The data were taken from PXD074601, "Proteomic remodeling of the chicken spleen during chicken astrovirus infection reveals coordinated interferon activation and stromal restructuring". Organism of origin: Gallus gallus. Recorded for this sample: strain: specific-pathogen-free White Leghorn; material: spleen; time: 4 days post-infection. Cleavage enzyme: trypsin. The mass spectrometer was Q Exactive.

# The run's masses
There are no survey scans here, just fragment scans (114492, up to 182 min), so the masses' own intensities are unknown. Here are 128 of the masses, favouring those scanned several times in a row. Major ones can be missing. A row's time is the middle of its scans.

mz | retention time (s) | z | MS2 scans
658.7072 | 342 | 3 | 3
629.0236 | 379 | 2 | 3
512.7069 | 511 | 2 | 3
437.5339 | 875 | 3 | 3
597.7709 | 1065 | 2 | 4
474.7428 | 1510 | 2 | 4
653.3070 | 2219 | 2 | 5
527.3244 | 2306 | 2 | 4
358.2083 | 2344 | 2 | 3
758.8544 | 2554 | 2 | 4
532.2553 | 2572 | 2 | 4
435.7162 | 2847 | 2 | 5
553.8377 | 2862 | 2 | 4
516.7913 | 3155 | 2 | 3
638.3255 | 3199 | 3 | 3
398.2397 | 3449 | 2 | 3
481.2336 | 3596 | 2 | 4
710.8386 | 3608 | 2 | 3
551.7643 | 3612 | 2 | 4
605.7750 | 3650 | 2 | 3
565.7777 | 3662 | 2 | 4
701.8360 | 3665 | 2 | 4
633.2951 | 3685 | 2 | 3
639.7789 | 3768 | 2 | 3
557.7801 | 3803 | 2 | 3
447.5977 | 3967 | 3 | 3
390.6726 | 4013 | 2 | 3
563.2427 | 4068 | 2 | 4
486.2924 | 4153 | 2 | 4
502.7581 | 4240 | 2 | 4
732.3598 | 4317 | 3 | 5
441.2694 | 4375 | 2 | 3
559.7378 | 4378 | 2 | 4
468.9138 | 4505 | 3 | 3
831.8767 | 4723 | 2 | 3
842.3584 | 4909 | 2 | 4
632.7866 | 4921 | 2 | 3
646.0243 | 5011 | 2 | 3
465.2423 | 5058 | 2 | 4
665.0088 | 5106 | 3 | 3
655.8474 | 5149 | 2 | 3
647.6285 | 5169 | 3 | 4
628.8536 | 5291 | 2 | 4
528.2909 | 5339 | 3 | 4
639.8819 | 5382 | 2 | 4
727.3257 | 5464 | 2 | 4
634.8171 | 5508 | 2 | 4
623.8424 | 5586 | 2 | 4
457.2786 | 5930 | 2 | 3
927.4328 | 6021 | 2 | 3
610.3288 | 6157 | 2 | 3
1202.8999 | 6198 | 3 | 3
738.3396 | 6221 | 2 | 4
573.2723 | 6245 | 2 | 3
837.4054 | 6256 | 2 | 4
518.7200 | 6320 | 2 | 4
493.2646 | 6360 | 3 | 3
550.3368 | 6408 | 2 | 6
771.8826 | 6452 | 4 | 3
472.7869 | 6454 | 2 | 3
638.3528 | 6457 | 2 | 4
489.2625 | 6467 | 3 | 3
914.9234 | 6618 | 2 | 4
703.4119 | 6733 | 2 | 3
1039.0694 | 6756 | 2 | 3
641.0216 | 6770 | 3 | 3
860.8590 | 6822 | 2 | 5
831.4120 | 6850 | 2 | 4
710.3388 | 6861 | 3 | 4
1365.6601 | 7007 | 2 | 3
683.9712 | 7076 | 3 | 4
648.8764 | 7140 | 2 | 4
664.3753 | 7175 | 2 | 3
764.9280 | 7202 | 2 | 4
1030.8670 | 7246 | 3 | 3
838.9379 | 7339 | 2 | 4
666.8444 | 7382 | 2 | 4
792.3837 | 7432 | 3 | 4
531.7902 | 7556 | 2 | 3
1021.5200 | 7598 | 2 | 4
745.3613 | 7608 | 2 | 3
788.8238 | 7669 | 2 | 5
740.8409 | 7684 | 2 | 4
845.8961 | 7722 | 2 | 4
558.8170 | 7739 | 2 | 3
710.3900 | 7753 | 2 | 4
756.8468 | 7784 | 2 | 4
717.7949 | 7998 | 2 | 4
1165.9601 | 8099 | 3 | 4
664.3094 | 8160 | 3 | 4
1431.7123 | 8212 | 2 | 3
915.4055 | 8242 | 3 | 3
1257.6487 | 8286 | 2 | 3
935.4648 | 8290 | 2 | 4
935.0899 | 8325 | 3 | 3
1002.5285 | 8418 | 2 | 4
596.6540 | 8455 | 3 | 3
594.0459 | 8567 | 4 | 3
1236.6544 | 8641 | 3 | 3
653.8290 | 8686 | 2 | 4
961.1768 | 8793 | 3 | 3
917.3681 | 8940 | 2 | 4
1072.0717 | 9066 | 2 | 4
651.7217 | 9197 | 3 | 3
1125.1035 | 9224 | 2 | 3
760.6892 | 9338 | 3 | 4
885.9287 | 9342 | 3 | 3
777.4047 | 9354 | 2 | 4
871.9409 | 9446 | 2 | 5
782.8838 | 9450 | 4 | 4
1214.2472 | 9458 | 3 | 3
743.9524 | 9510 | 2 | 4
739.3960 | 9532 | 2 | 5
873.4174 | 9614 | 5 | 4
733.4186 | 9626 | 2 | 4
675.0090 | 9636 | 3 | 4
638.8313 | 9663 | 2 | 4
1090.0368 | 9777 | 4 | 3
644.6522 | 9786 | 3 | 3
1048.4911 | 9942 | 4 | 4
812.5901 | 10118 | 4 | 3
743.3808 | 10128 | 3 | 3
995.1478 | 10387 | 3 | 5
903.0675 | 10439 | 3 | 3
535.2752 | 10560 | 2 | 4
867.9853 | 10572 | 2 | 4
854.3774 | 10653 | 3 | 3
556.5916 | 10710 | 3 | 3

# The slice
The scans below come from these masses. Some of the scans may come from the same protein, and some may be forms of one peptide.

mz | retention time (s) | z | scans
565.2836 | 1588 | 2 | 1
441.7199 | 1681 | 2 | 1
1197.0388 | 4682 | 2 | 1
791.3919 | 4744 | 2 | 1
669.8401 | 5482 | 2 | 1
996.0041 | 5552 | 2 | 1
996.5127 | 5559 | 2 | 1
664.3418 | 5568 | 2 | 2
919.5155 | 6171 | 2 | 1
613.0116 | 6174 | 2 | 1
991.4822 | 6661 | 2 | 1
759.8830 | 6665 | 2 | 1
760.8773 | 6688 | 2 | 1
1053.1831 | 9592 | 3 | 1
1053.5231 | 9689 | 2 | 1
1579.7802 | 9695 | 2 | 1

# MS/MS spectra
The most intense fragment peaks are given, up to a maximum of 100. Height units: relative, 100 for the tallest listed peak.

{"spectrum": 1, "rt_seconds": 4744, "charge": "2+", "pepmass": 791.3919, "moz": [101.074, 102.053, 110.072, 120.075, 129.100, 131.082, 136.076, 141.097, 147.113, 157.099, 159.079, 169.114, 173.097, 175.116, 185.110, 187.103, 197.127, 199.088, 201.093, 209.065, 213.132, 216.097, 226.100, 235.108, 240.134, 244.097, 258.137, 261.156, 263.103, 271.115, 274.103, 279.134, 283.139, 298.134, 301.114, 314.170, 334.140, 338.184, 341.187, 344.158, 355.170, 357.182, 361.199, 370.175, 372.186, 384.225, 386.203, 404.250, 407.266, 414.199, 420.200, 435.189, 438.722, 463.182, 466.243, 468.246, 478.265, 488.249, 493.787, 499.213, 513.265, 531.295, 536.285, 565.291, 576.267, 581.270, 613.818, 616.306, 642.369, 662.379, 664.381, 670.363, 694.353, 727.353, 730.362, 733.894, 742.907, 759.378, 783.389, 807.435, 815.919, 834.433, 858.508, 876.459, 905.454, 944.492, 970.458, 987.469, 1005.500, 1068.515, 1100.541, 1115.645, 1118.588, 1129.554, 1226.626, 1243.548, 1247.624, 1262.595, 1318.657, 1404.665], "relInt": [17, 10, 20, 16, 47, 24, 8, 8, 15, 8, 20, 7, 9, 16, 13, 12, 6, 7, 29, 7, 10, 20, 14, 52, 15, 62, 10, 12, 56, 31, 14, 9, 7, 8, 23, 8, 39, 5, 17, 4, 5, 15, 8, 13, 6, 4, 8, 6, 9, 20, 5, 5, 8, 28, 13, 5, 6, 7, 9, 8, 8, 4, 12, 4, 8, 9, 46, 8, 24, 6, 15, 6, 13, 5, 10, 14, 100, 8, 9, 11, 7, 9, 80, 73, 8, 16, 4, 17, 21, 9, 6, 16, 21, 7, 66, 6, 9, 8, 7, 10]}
Possible sequences:
1. DFAELEPDKFQNK isolated at M+1: 0.90
From: Alpha-1,4 glucan phosphorylase (Q7ZZK3)
Annotated peaks: 147.113 is y1, 235.108 is a2, 261.156 is y2, 263.103 is b2, 314.170 is internal-AEL, 334.140 is b3, 372.186 is y3-NH3, 435.189 is a4, 463.182 is b4, 488.249 is internal-PDKF, 536.285 is y4, 576.267 is b5, 616.306 is internal-PDKFQ, 664.381 is y5, 876.459 is y7, 1005.500 is y8, 1118.588 is y9, 1247.624 is y10, 1318.657 is y11

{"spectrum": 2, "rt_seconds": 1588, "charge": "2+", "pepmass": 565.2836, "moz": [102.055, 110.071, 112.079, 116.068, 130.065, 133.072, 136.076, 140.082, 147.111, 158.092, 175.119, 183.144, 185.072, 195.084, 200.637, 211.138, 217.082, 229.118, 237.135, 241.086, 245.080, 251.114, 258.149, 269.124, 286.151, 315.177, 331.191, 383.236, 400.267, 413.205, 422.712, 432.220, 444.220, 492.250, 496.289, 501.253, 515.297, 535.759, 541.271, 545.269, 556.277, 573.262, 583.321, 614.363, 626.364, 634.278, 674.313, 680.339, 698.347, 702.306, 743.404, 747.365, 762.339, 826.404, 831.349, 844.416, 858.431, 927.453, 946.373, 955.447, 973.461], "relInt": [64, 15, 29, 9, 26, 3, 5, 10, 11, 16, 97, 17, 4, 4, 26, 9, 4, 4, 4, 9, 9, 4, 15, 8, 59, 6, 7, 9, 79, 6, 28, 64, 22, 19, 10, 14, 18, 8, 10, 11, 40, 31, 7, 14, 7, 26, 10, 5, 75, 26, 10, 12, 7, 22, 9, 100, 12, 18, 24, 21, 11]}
Possible sequences:
1. [+42.0106]-SRPLSDQER: 0.99
From: Alpha-1,4 glucan phosphorylase (Q7ZZK3)
Annotated peaks: 102.055 is a1, 158.092 is y1-NH3, 175.119 is y1, 269.124 is b2-NH3, 286.151 is b2, 413.205 is internal-PLSD, 422.712 is y7++, 432.220 is y3, 492.250 is y8-NH3++, 496.289 is b4, 556.277 is prec-H2O++, 583.321 is b5, 634.278 is y5, 680.339 is b6-H2O, 698.347 is b6, 747.365 is y6, 826.404 is b7, 844.416 is y7, 927.453 is a8, 955.447 is b8

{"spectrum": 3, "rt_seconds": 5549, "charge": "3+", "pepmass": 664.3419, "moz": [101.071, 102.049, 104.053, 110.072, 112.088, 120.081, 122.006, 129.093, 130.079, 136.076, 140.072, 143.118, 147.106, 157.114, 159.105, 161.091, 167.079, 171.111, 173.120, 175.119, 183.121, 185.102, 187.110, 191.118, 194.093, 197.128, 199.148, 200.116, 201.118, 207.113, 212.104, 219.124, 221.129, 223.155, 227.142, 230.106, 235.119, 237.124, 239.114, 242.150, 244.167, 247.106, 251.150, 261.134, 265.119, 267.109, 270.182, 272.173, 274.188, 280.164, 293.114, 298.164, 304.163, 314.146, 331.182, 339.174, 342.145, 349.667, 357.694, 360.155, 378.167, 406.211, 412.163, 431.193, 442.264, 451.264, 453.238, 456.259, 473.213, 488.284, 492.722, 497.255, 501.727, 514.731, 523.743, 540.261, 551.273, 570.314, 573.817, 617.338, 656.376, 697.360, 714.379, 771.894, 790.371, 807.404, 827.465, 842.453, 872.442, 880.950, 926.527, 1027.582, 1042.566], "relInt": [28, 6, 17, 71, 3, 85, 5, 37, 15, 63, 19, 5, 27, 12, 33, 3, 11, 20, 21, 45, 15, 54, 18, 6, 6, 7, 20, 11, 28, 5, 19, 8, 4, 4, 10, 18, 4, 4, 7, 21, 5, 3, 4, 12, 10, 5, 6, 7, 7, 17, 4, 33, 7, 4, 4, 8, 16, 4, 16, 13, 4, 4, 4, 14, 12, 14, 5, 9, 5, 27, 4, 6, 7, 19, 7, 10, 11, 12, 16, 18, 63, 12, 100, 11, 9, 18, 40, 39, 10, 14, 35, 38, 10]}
Possible sequences:
1. QTFAYTNHTVLPEALER isolated at M+1: 0.95
From: Alpha-1,4 glucan phosphorylase (Q7ZZK3)
Annotated peaks: 101.071 is a1, 110.072 is Imm-H, 112.088 is Imm-R-NH3, 120.081 is Imm-F, 136.076 is Imm-Y, 175.119 is y1, 212.104 is b2-H2O, 237.124 is internal-YT-CO, 239.114 is internal-HT, 247.106 is internal-YT-H2O, 265.119 is internal-YT, 304.163 is y2, 357.694 is y6++, 360.155 is b3-NH3, 431.193 is b4-NH3, 451.264 is internal-HTVL, 473.213 is b8-H2O++, 488.284 is y4, 523.743 is b9-H2O++, 573.817 is y10-H2O++, 697.360 is y6-NH3, 714.379 is y6, 771.894 is y13++, 827.465 is y7, 872.442 is y15-NH3++, 880.950 is y15++, 926.527 is y8, 1027.582 is y9

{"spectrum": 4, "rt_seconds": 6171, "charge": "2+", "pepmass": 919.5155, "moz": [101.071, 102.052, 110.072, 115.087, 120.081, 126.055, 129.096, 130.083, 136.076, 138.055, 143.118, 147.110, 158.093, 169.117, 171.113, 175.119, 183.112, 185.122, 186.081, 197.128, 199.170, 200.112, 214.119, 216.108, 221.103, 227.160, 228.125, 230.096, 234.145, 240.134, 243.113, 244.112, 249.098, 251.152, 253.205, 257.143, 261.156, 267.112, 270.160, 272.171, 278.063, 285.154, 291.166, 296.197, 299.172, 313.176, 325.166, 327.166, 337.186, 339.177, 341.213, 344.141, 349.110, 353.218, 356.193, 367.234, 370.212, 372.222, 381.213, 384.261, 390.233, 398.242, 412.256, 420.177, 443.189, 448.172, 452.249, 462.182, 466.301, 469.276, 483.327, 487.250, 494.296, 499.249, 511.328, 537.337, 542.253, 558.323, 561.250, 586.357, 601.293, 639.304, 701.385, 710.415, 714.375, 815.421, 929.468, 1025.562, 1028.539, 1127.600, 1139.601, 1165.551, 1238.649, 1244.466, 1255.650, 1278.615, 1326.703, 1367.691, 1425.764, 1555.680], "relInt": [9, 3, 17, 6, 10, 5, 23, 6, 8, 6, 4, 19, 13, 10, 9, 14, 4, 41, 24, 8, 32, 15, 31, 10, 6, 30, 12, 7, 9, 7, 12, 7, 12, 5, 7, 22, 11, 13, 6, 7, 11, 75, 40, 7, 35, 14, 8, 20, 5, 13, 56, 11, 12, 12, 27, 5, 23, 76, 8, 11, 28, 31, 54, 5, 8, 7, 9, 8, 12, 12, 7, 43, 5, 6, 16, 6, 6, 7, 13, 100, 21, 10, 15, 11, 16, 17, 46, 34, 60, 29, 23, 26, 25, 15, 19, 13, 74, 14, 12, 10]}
Possible sequences:
1. LINAVAQVVNNDPVVGSK isolated at M+1: 0.99
From: Alpha-1,4 glucan phosphorylase (Q7ZZK3)
Annotated peaks: 101.071 is Imm-Q, 147.110 is y1, 234.145 is y2, 285.154 is internal-NAV, 291.166 is y3, 296.197 is internal-PVV, 299.172 is internal-INA, 341.213 is b3, 353.218 is internal-PVVG, 356.193 is internal-NAVA, 372.222 is y4-H2O, 384.261 is a4, 390.233 is y4, 398.242 is internal-INAV, 412.256 is b4, 443.189 is internal-VNND, 483.327 is a5, 494.296 is b5-NH3, 511.328 is b5, 586.357 is y6, 701.385 is y7, 710.415 is b7, 815.421 is y8, 929.468 is y9, 1028.539 is y10, 1127.600 is y11, 1238.649 is y12-NH3, 1255.650 is y12, 1326.703 is y13, 1425.764 is y14

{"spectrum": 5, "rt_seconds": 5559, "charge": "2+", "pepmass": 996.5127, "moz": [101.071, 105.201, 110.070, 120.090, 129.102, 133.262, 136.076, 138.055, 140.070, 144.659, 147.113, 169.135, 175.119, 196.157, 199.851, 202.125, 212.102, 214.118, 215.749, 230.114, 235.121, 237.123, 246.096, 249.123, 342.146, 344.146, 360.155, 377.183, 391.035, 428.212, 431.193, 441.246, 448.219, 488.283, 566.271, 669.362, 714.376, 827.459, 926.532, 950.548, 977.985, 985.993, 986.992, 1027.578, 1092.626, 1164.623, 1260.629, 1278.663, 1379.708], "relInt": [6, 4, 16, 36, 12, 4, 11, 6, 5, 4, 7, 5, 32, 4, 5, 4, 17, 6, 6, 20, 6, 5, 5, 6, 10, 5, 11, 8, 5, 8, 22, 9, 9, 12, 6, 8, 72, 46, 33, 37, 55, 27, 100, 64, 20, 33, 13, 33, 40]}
Possible sequences:
1. QTFAYTNHTVLPEALER isolated at M+2: 0.99
From: Alpha-1,4 glucan phosphorylase (Q7ZZK3)
Annotated peaks: 101.071 is a1, 110.070 is Imm-H, 136.076 is Imm-Y, 175.119 is y1, 212.102 is b2-H2O, 230.114 is b2, 249.123 is internal-TF, 360.155 is b3-NH3, 377.183 is b3, 431.193 is b4-NH3, 448.219 is b4, 488.283 is y4, 714.376 is y6, 827.459 is y7, 926.532 is y8, 986.992 is prec-NH3++, 1027.578 is y9, 1164.623 is y10, 1278.663 is y11, 1379.708 is y12

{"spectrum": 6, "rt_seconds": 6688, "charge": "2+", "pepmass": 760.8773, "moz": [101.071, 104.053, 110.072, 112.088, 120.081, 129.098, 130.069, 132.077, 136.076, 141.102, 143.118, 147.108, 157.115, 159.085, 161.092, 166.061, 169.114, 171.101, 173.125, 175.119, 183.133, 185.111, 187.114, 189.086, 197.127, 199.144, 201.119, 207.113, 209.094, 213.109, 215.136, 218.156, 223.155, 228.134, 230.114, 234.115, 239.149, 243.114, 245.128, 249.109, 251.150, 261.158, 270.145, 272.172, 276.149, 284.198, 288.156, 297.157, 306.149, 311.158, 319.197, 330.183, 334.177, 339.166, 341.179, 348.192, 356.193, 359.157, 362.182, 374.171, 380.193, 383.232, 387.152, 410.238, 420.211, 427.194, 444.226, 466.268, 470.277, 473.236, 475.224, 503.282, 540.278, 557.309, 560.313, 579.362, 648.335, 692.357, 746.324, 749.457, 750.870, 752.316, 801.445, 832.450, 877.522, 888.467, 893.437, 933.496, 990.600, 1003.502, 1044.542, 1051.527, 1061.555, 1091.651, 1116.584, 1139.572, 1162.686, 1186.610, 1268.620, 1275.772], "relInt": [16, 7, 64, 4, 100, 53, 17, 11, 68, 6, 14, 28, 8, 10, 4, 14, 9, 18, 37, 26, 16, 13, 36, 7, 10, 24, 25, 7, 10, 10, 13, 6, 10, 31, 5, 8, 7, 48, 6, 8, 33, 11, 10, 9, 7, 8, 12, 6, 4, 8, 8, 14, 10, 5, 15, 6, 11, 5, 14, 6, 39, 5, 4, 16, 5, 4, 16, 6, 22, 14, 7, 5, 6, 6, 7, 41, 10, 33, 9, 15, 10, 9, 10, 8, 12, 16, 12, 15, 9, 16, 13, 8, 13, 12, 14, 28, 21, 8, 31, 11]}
Possible sequences: not identified

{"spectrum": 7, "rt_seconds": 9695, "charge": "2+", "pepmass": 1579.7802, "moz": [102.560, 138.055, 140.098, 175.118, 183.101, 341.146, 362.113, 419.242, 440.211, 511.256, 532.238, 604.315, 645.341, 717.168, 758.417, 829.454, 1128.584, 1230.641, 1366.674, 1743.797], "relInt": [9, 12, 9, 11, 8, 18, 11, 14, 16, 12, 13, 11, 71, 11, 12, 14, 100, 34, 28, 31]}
Possible sequences:
1. TVFDSFPDQVAIQLNDTHPAMAIPELMR isolated at M+2: 0.85
From: Alpha-1,4 glucan phosphorylase (Q7ZZK3)
Annotated peaks: 175.118 is y1, 341.146 is internal-PDQ, 419.242 is y3, 440.211 is internal-PDQV, 532.238 is b5-H2O, 645.341 is y5, 758.417 is y6, 829.454 is y7, 1128.584 is y10, 1230.641 is y22++, 1366.674 is y12

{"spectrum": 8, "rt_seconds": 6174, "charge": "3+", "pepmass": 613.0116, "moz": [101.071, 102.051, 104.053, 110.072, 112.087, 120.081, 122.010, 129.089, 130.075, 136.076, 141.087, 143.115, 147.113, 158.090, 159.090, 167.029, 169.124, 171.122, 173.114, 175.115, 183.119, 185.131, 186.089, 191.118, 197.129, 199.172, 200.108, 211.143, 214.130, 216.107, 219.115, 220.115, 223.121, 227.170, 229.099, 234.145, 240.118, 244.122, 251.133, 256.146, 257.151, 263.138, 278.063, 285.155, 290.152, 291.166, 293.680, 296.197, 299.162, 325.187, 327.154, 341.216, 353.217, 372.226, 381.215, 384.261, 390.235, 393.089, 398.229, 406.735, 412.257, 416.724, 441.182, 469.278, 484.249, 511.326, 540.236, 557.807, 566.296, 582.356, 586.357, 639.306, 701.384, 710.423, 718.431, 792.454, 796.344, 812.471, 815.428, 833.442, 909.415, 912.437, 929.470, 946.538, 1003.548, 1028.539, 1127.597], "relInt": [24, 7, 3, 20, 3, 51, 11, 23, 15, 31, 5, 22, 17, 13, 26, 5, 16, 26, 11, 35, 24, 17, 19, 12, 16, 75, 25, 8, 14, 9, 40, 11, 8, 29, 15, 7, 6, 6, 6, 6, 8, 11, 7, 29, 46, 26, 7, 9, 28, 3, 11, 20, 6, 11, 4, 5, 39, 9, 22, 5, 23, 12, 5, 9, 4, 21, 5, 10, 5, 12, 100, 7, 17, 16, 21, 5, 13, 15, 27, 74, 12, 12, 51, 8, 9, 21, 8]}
Possible sequences:
1. LINAVAQVVNNDPVVGSK: 0.99
From: Alpha-1,4 glucan phosphorylase (Q7ZZK3)
Annotated peaks: 101.071 is Imm-Q, 147.113 is y1, 234.145 is y2, 285.155 is internal-NAV, 291.166 is y3, 293.680 is y6++, 296.197 is internal-PVV, 341.216 is b3, 353.217 is internal-PVVG, 372.226 is y4-H2O, 384.261 is a4, 390.235 is y4, 412.257 is b4, 511.326 is b5, 582.356 is b6, 586.357 is y6, 701.384 is y7, 710.423 is b7, 815.428 is y8, 912.437 is y9-NH3, 929.470 is y9, 1028.539 is y10, 1127.597 is y11

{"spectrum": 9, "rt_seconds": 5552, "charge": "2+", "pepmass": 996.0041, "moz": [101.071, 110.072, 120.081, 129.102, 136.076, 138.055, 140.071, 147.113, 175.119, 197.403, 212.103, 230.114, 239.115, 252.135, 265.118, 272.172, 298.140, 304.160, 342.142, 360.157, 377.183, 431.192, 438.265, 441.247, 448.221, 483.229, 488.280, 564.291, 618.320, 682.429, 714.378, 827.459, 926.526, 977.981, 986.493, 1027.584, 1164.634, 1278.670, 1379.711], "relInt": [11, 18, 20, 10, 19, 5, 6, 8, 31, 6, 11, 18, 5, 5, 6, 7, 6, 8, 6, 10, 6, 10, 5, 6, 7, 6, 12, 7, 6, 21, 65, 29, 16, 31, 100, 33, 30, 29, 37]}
Possible sequences:
1. QTFAYTNHTVLPEALER isolated at M+1: 0.99
From: Alpha-1,4 glucan phosphorylase (Q7ZZK3)
Annotated peaks: 101.071 is a1, 110.072 is Imm-H, 120.081 is Imm-F, 136.076 is Imm-Y, 175.119 is y1, 212.103 is b2-H2O, 230.114 is b2, 239.115 is internal-HT, 265.118 is internal-YT, 298.140 is internal-PEA, 304.160 is y2, 360.157 is b3-NH3, 377.183 is b3, 431.192 is b4-NH3, 448.221 is b4, 488.280 is y4, 714.378 is y6, 827.459 is y7, 926.526 is y8, 986.493 is prec-H2O++, 1027.584 is y9, 1164.634 is y10, 1278.670 is y11, 1379.711 is y12

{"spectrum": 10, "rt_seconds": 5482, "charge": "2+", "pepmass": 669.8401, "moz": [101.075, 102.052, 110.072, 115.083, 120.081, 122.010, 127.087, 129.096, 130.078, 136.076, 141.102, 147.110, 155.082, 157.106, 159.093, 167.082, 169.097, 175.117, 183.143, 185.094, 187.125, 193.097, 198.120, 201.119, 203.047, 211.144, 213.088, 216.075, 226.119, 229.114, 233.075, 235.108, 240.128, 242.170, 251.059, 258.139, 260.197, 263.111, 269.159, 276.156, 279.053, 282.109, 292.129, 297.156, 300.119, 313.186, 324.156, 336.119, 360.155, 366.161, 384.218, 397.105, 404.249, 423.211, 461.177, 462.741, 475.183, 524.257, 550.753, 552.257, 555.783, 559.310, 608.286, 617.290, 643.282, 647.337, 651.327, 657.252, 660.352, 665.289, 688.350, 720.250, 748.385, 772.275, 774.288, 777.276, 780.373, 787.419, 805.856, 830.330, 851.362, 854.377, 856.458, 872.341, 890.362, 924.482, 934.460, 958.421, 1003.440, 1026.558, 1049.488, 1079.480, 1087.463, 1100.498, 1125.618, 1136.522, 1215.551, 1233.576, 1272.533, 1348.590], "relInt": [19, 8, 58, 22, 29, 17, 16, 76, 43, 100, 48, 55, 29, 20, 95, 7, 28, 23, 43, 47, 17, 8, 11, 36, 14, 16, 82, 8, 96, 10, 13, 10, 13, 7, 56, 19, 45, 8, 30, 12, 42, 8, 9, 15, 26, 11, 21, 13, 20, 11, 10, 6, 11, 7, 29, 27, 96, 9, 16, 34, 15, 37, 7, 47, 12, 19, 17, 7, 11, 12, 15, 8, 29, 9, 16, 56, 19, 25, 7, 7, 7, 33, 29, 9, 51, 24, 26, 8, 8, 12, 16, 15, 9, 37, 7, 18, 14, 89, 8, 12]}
Possible sequences:
1. DIWHVEPSDLK: 0.99
From: Alpha-1,4 glucan phosphorylase (Q7ZZK3)
Annotated peaks: 110.072 is Imm-H, 159.093 is Imm-W, 229.114 is b2, 260.197 is y2, 462.741 is y8++, 552.257 is b4, 555.783 is y9++, 559.310 is y5, 651.327 is b5, 688.350 is y6, 780.373 is b6, 787.419 is y7, 924.482 is y8, 1079.480 is b9
Probable co-eluting peptide: AGPAPDFDPSDWTNEKEK, 3+, precursor 668.64. Ions: 226.119 is b3, 276.156 is y2, 297.156 is b4, 404.249 is y3, 647.337 is y5, 748.385 is y6, 934.460 is y7, 1049.488 is y8, 1136.522 is y9, 1233.576 is y10

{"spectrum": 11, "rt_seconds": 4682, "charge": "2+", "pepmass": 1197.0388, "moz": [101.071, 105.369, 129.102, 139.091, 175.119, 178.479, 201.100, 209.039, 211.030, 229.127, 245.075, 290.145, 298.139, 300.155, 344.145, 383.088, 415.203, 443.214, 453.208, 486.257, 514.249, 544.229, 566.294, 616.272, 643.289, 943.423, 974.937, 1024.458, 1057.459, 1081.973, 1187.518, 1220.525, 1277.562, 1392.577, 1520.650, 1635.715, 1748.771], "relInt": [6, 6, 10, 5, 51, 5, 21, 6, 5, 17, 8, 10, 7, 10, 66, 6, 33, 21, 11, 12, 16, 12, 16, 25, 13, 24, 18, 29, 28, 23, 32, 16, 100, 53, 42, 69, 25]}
Possible sequences:
1. VEDVAELDKDGYNAQQYYDR isolated at M+2: 0.99
From: Alpha-1,4 glucan phosphorylase (Q7ZZK3)
Annotated peaks: 101.071 is Imm-Q, 175.119 is y1, 245.075 is internal-ED, 290.145 is y2, 300.155 is internal-VAE, 344.145 is b3, 443.214 is b4, 453.208 is y3, 486.257 is a5, 514.249 is b5, 616.272 is y4, 643.289 is b6, 943.423 is y7, 974.937 is y16++, 1024.458 is y17++, 1057.459 is y8, 1081.973 is y18++, 1187.518 is prec-NH3++, 1220.525 is y9, 1277.562 is y10, 1392.577 is y11, 1520.650 is y12, 1635.715 is y13, 1748.771 is y14

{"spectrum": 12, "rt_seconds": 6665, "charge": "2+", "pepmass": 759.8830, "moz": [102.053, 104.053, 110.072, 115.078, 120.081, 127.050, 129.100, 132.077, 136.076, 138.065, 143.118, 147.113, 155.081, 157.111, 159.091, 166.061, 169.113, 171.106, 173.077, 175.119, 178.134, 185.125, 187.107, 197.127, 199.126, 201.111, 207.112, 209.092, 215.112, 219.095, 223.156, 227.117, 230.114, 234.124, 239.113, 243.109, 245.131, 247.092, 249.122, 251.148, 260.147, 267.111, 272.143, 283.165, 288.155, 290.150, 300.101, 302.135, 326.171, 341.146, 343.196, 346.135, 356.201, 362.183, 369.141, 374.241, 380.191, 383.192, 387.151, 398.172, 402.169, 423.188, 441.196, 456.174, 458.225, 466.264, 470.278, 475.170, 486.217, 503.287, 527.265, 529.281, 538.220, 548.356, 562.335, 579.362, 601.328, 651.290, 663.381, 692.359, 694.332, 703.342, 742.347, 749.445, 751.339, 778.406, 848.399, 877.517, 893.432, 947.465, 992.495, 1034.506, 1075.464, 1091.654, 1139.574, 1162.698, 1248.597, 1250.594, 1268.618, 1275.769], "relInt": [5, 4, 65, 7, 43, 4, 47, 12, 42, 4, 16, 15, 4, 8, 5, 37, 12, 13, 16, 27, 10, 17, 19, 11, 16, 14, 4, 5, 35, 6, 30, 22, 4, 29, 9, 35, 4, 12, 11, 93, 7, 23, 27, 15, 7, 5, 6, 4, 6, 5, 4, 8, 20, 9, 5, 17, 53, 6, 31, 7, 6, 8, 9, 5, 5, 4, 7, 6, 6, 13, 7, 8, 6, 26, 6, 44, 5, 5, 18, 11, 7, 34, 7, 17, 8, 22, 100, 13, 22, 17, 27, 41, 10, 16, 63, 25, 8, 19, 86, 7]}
Possible sequences:
1. LHEFVDDDLFIR: 0.99
From: Alpha-1,4 glucan phosphorylase (Q7ZZK3)
Annotated peaks: 110.072 is Imm-H, 120.081 is Imm-F, 175.119 is y1, 223.156 is a2, 251.148 is b2, 362.183 is b3-H2O, 374.241 is internal-LFI, 380.191 is b3, 486.217 is b8++, 527.265 is b4, 548.356 is y4, 663.381 is y5, 694.332 is y11-H2O++, 703.342 is y11++, 778.406 is y6, 893.432 is y7, 992.495 is y8, 1139.574 is y9, 1250.594 is y10-H2O, 1268.618 is y10

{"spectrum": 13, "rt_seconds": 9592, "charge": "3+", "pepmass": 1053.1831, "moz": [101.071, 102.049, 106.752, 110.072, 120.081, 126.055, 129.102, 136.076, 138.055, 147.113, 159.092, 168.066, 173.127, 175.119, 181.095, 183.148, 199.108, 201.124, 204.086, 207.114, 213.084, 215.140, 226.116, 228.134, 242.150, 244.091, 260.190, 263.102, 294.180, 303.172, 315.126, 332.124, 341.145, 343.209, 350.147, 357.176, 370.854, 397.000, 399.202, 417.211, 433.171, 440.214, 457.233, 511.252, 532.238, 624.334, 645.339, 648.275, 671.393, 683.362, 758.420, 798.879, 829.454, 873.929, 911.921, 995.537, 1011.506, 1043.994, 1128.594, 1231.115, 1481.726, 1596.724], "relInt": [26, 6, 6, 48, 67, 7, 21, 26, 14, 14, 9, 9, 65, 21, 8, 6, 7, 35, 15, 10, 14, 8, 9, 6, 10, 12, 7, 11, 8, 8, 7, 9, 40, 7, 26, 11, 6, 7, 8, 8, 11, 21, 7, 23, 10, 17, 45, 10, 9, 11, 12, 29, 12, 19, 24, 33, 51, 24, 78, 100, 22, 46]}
Possible sequences:
1. TVFDSFPDQVAIQLN[+0.9840]DTHPAMAIPELMR: 0.90
From: Alpha-1,4 glucan phosphorylase (Q7ZZK3)
Annotated peaks: 101.071 is Imm-Q, 110.072 is Imm-H, 120.081 is Imm-F, 173.127 is a2, 175.119 is y1, 201.124 is b2, 228.134 is internal-QV, 242.150 is internal-IQ, 244.091 is internal-DQ, 263.102 is internal-FD, 341.145 is internal-PDQ, 357.176 is internal-QLN[+0.9840], 440.214 is internal-PDQV, 511.252 is internal-PDQVA, 532.238 is b5-H2O, 624.334 is y11-H2O++, 645.339 is y5, 758.420 is y6, 798.879 is y14++, 829.454 is y7, 1011.506 is y18++, 1128.594 is y10, 1231.115 is y22++, 1481.726 is y13, 1596.724 is y14

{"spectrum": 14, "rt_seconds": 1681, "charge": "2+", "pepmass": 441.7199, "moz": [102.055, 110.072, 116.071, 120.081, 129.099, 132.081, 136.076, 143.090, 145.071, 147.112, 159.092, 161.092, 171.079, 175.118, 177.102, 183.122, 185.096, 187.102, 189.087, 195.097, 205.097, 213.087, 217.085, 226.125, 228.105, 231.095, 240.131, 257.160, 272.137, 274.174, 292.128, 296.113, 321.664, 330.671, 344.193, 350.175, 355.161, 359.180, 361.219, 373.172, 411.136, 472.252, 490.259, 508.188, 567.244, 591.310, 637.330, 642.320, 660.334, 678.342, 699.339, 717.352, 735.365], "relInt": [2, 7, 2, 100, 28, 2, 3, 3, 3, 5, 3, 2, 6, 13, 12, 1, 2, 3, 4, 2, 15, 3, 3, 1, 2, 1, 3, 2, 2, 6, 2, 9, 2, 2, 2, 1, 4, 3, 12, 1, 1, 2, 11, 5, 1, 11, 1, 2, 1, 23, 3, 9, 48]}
Possible sequences:
1. FGSTESVR: 0.99
From: Alpha-1,4 glucan phosphorylase (Q7ZZK3)
Annotated peaks: 102.055 is Imm-E, 120.081 is Imm-F, 161.092 is internal-ST-CO, 175.118 is y1, 177.102 is a2, 189.087 is internal-ST, 205.097 is b2, 257.160 is y2-NH3, 292.128 is b3, 330.671 is y6-H2O++, 344.193 is y3-NH3, 359.180 is y7-H2O++, 361.219 is y3, 472.252 is y4-H2O, 490.259 is y4, 591.310 is y5, 660.334 is y6-H2O, 678.342 is y6, 717.352 is y7-H2O, 735.365 is y7

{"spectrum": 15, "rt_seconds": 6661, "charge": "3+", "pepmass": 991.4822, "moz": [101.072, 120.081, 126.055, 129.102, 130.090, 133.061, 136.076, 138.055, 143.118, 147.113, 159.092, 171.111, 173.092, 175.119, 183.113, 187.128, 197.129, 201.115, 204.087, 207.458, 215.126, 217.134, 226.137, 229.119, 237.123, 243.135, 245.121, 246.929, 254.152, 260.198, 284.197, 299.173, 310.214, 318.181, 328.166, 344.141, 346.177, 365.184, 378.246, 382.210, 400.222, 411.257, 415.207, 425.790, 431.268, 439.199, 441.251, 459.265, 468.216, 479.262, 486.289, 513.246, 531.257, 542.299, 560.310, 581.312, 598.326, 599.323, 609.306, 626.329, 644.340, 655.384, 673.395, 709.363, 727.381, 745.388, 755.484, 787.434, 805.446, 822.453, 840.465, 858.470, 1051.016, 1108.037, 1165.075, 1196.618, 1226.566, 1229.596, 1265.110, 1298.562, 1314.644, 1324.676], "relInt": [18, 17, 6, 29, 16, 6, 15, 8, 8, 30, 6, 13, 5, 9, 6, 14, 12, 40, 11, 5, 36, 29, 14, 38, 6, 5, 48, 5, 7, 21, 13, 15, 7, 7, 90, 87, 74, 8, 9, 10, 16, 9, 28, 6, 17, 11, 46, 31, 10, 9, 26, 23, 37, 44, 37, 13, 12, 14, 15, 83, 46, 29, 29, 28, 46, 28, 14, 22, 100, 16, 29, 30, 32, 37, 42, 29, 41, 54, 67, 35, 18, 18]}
Possible sequences:
1. VEDVAELDKDGYNAQQYYDRLPELK isolated at M+1: 0.99
From: Alpha-1,4 glucan phosphorylase (Q7ZZK3)
Annotated peaks: 101.072 is Imm-Q, 129.102 is y1-H2O, 136.076 is Imm-Y, 147.113 is y1, 229.119 is b2, 260.198 is y2, 344.141 is b3, 378.246 is y6++, 486.289 is y4, 755.484 is y6, 1051.016 is y17++, 1165.075 is y19++, 1196.618 is y9, 1229.596 is y20++, 1265.110 is y21++, 1314.644 is y22++, 1324.676 is y10

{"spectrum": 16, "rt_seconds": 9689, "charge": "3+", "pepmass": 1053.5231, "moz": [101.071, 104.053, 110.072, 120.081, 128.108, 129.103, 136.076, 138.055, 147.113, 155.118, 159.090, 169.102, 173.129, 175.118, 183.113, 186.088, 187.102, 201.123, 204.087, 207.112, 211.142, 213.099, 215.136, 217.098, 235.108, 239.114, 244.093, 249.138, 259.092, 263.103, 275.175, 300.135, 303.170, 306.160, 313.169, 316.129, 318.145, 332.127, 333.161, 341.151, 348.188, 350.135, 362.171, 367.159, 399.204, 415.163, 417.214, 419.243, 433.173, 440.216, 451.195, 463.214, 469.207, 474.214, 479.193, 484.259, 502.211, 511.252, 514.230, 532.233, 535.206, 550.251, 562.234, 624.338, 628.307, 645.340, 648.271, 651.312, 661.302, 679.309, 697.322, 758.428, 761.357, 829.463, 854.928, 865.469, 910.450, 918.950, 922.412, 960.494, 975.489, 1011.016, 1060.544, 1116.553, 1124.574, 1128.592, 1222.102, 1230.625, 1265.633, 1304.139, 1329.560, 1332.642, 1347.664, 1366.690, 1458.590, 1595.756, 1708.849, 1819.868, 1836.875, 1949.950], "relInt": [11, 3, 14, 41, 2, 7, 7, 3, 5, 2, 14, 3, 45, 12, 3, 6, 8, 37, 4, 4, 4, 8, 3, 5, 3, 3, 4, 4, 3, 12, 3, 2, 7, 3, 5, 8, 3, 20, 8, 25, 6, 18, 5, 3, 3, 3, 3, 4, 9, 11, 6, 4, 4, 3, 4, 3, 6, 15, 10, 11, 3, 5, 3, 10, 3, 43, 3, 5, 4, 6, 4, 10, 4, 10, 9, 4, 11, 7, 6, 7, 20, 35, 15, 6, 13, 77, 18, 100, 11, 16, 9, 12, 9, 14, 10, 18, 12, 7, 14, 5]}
Possible sequences:
1. TVFDSFPDQVAIQLNDTHPAMAIPELMR isolated at M+2: 0.99
From: Alpha-1,4 glucan phosphorylase (Q7ZZK3)
Annotated peaks: 101.071 is Imm-Q, 104.053 is Imm-M, 110.072 is Imm-H, 120.081 is Imm-F, 173.129 is a2, 175.118 is y1, 183.113 is b2-H2O, 201.123 is b2, 207.112 is internal-SF-CO, 211.142 is internal-IP, 217.098 is internal-SF-H2O, 235.108 is internal-SF, 239.114 is internal-TH, 244.093 is internal-DQ, 263.103 is internal-FD, 300.135 is internal-PAM, 306.160 is y2, 348.188 is b3, 350.135 is internal-FDS, 362.171 is internal-VFD, 419.243 is y3, 440.216 is internal-PDQV, 451.195 is internal-DTHP, 463.214 is b4, 484.259 is internal-PAMAI, 511.252 is internal-PDQVA, 532.233 is b5-H2O, 550.251 is b5, 624.338 is internal-PDQVAI, 628.307 is y5-NH3, 645.340 is y5, 679.309 is b6-H2O, 697.322 is b6, 758.428 is y6, 829.463 is y7, 854.928 is y15++, 910.450 is y16-NH3++, 918.950 is y16++, 960.494 is y8, 975.489 is y17++, 1011.016 is y18++, 1060.544 is y19++, 1124.574 is y20++, 1128.592 is y10, 1222.102 is y22-NH3++, 1230.625 is y22++, 1265.633 is y11, 1304.139 is y23++, 1347.664 is y24++, 1366.690 is y12, 1595.756 is y14, 1708.849 is y15, 1819.868 is y16-NH3, 1836.875 is y16

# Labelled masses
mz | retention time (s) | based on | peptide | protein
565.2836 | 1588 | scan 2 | [+42.0106]-SRPLSDQER | Alpha-1,4 glucan phosphorylase (Q7ZZK3)
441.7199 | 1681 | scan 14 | FGSTESVR | Alpha-1,4 glucan phosphorylase (Q7ZZK3)
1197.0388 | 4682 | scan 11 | VEDVAELDKDGYNAQQYYDR isolated at M+2 | Alpha-1,4 glucan phosphorylase (Q7ZZK3)
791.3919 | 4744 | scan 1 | DFAELEPDKFQNK isolated at M+1 | Alpha-1,4 glucan phosphorylase (Q7ZZK3)
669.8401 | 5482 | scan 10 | DIWHVEPSDLK | Alpha-1,4 glucan phosphorylase (Q7ZZK3)
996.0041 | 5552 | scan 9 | QTFAYTNHTVLPEALER isolated at M+1 | Alpha-1,4 glucan phosphorylase (Q7ZZK3)
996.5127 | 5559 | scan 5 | QTFAYTNHTVLPEALER isolated at M+2 | Alpha-1,4 glucan phosphorylase (Q7ZZK3)
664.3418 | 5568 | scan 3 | QTFAYTNHTVLPEALER isolated at M+1 | Alpha-1,4 glucan phosphorylase (Q7ZZK3)
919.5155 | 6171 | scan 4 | LINAVAQVVNNDPVVGSK isolated at M+1 | Alpha-1,4 glucan phosphorylase (Q7ZZK3)
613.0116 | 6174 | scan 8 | LINAVAQVVNNDPVVGSK | Alpha-1,4 glucan phosphorylase (Q7ZZK3)
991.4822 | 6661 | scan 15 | VEDVAELDKDGYNAQQYYDRLPELK isolated at M+1 | Alpha-1,4 glucan phosphorylase (Q7ZZK3)
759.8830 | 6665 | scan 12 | LHEFVDDDLFIR | Alpha-1,4 glucan phosphorylase (Q7ZZK3)
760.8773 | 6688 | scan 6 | no label | -
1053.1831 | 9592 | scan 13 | TVFDSFPDQVAIQLN[+0.9840]DTHPAMAIPELMR | Alpha-1,4 glucan phosphorylase (Q7ZZK3)
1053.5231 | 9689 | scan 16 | TVFDSFPDQVAIQLNDTHPAMAIPELMR isolated at M+2 | Alpha-1,4 glucan phosphorylase (Q7ZZK3)
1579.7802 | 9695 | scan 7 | TVFDSFPDQVAIQLNDTHPAMAIPELMR isolated at M+2 | Alpha-1,4 glucan phosphorylase (Q7ZZK3)

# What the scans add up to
- Scans 1, 2, 3, 4, 5, 7, 8, 9, 10, 11, 12, 13, 14, 15 and 16: 10 peptides of Alpha-1,4 glucan phosphorylase (Q7ZZK3). These scans cover residues 2-10, 317-352, 371-387, 471-483, 522-533, 623-640, 716-740 and 824-834 of its 857 residues.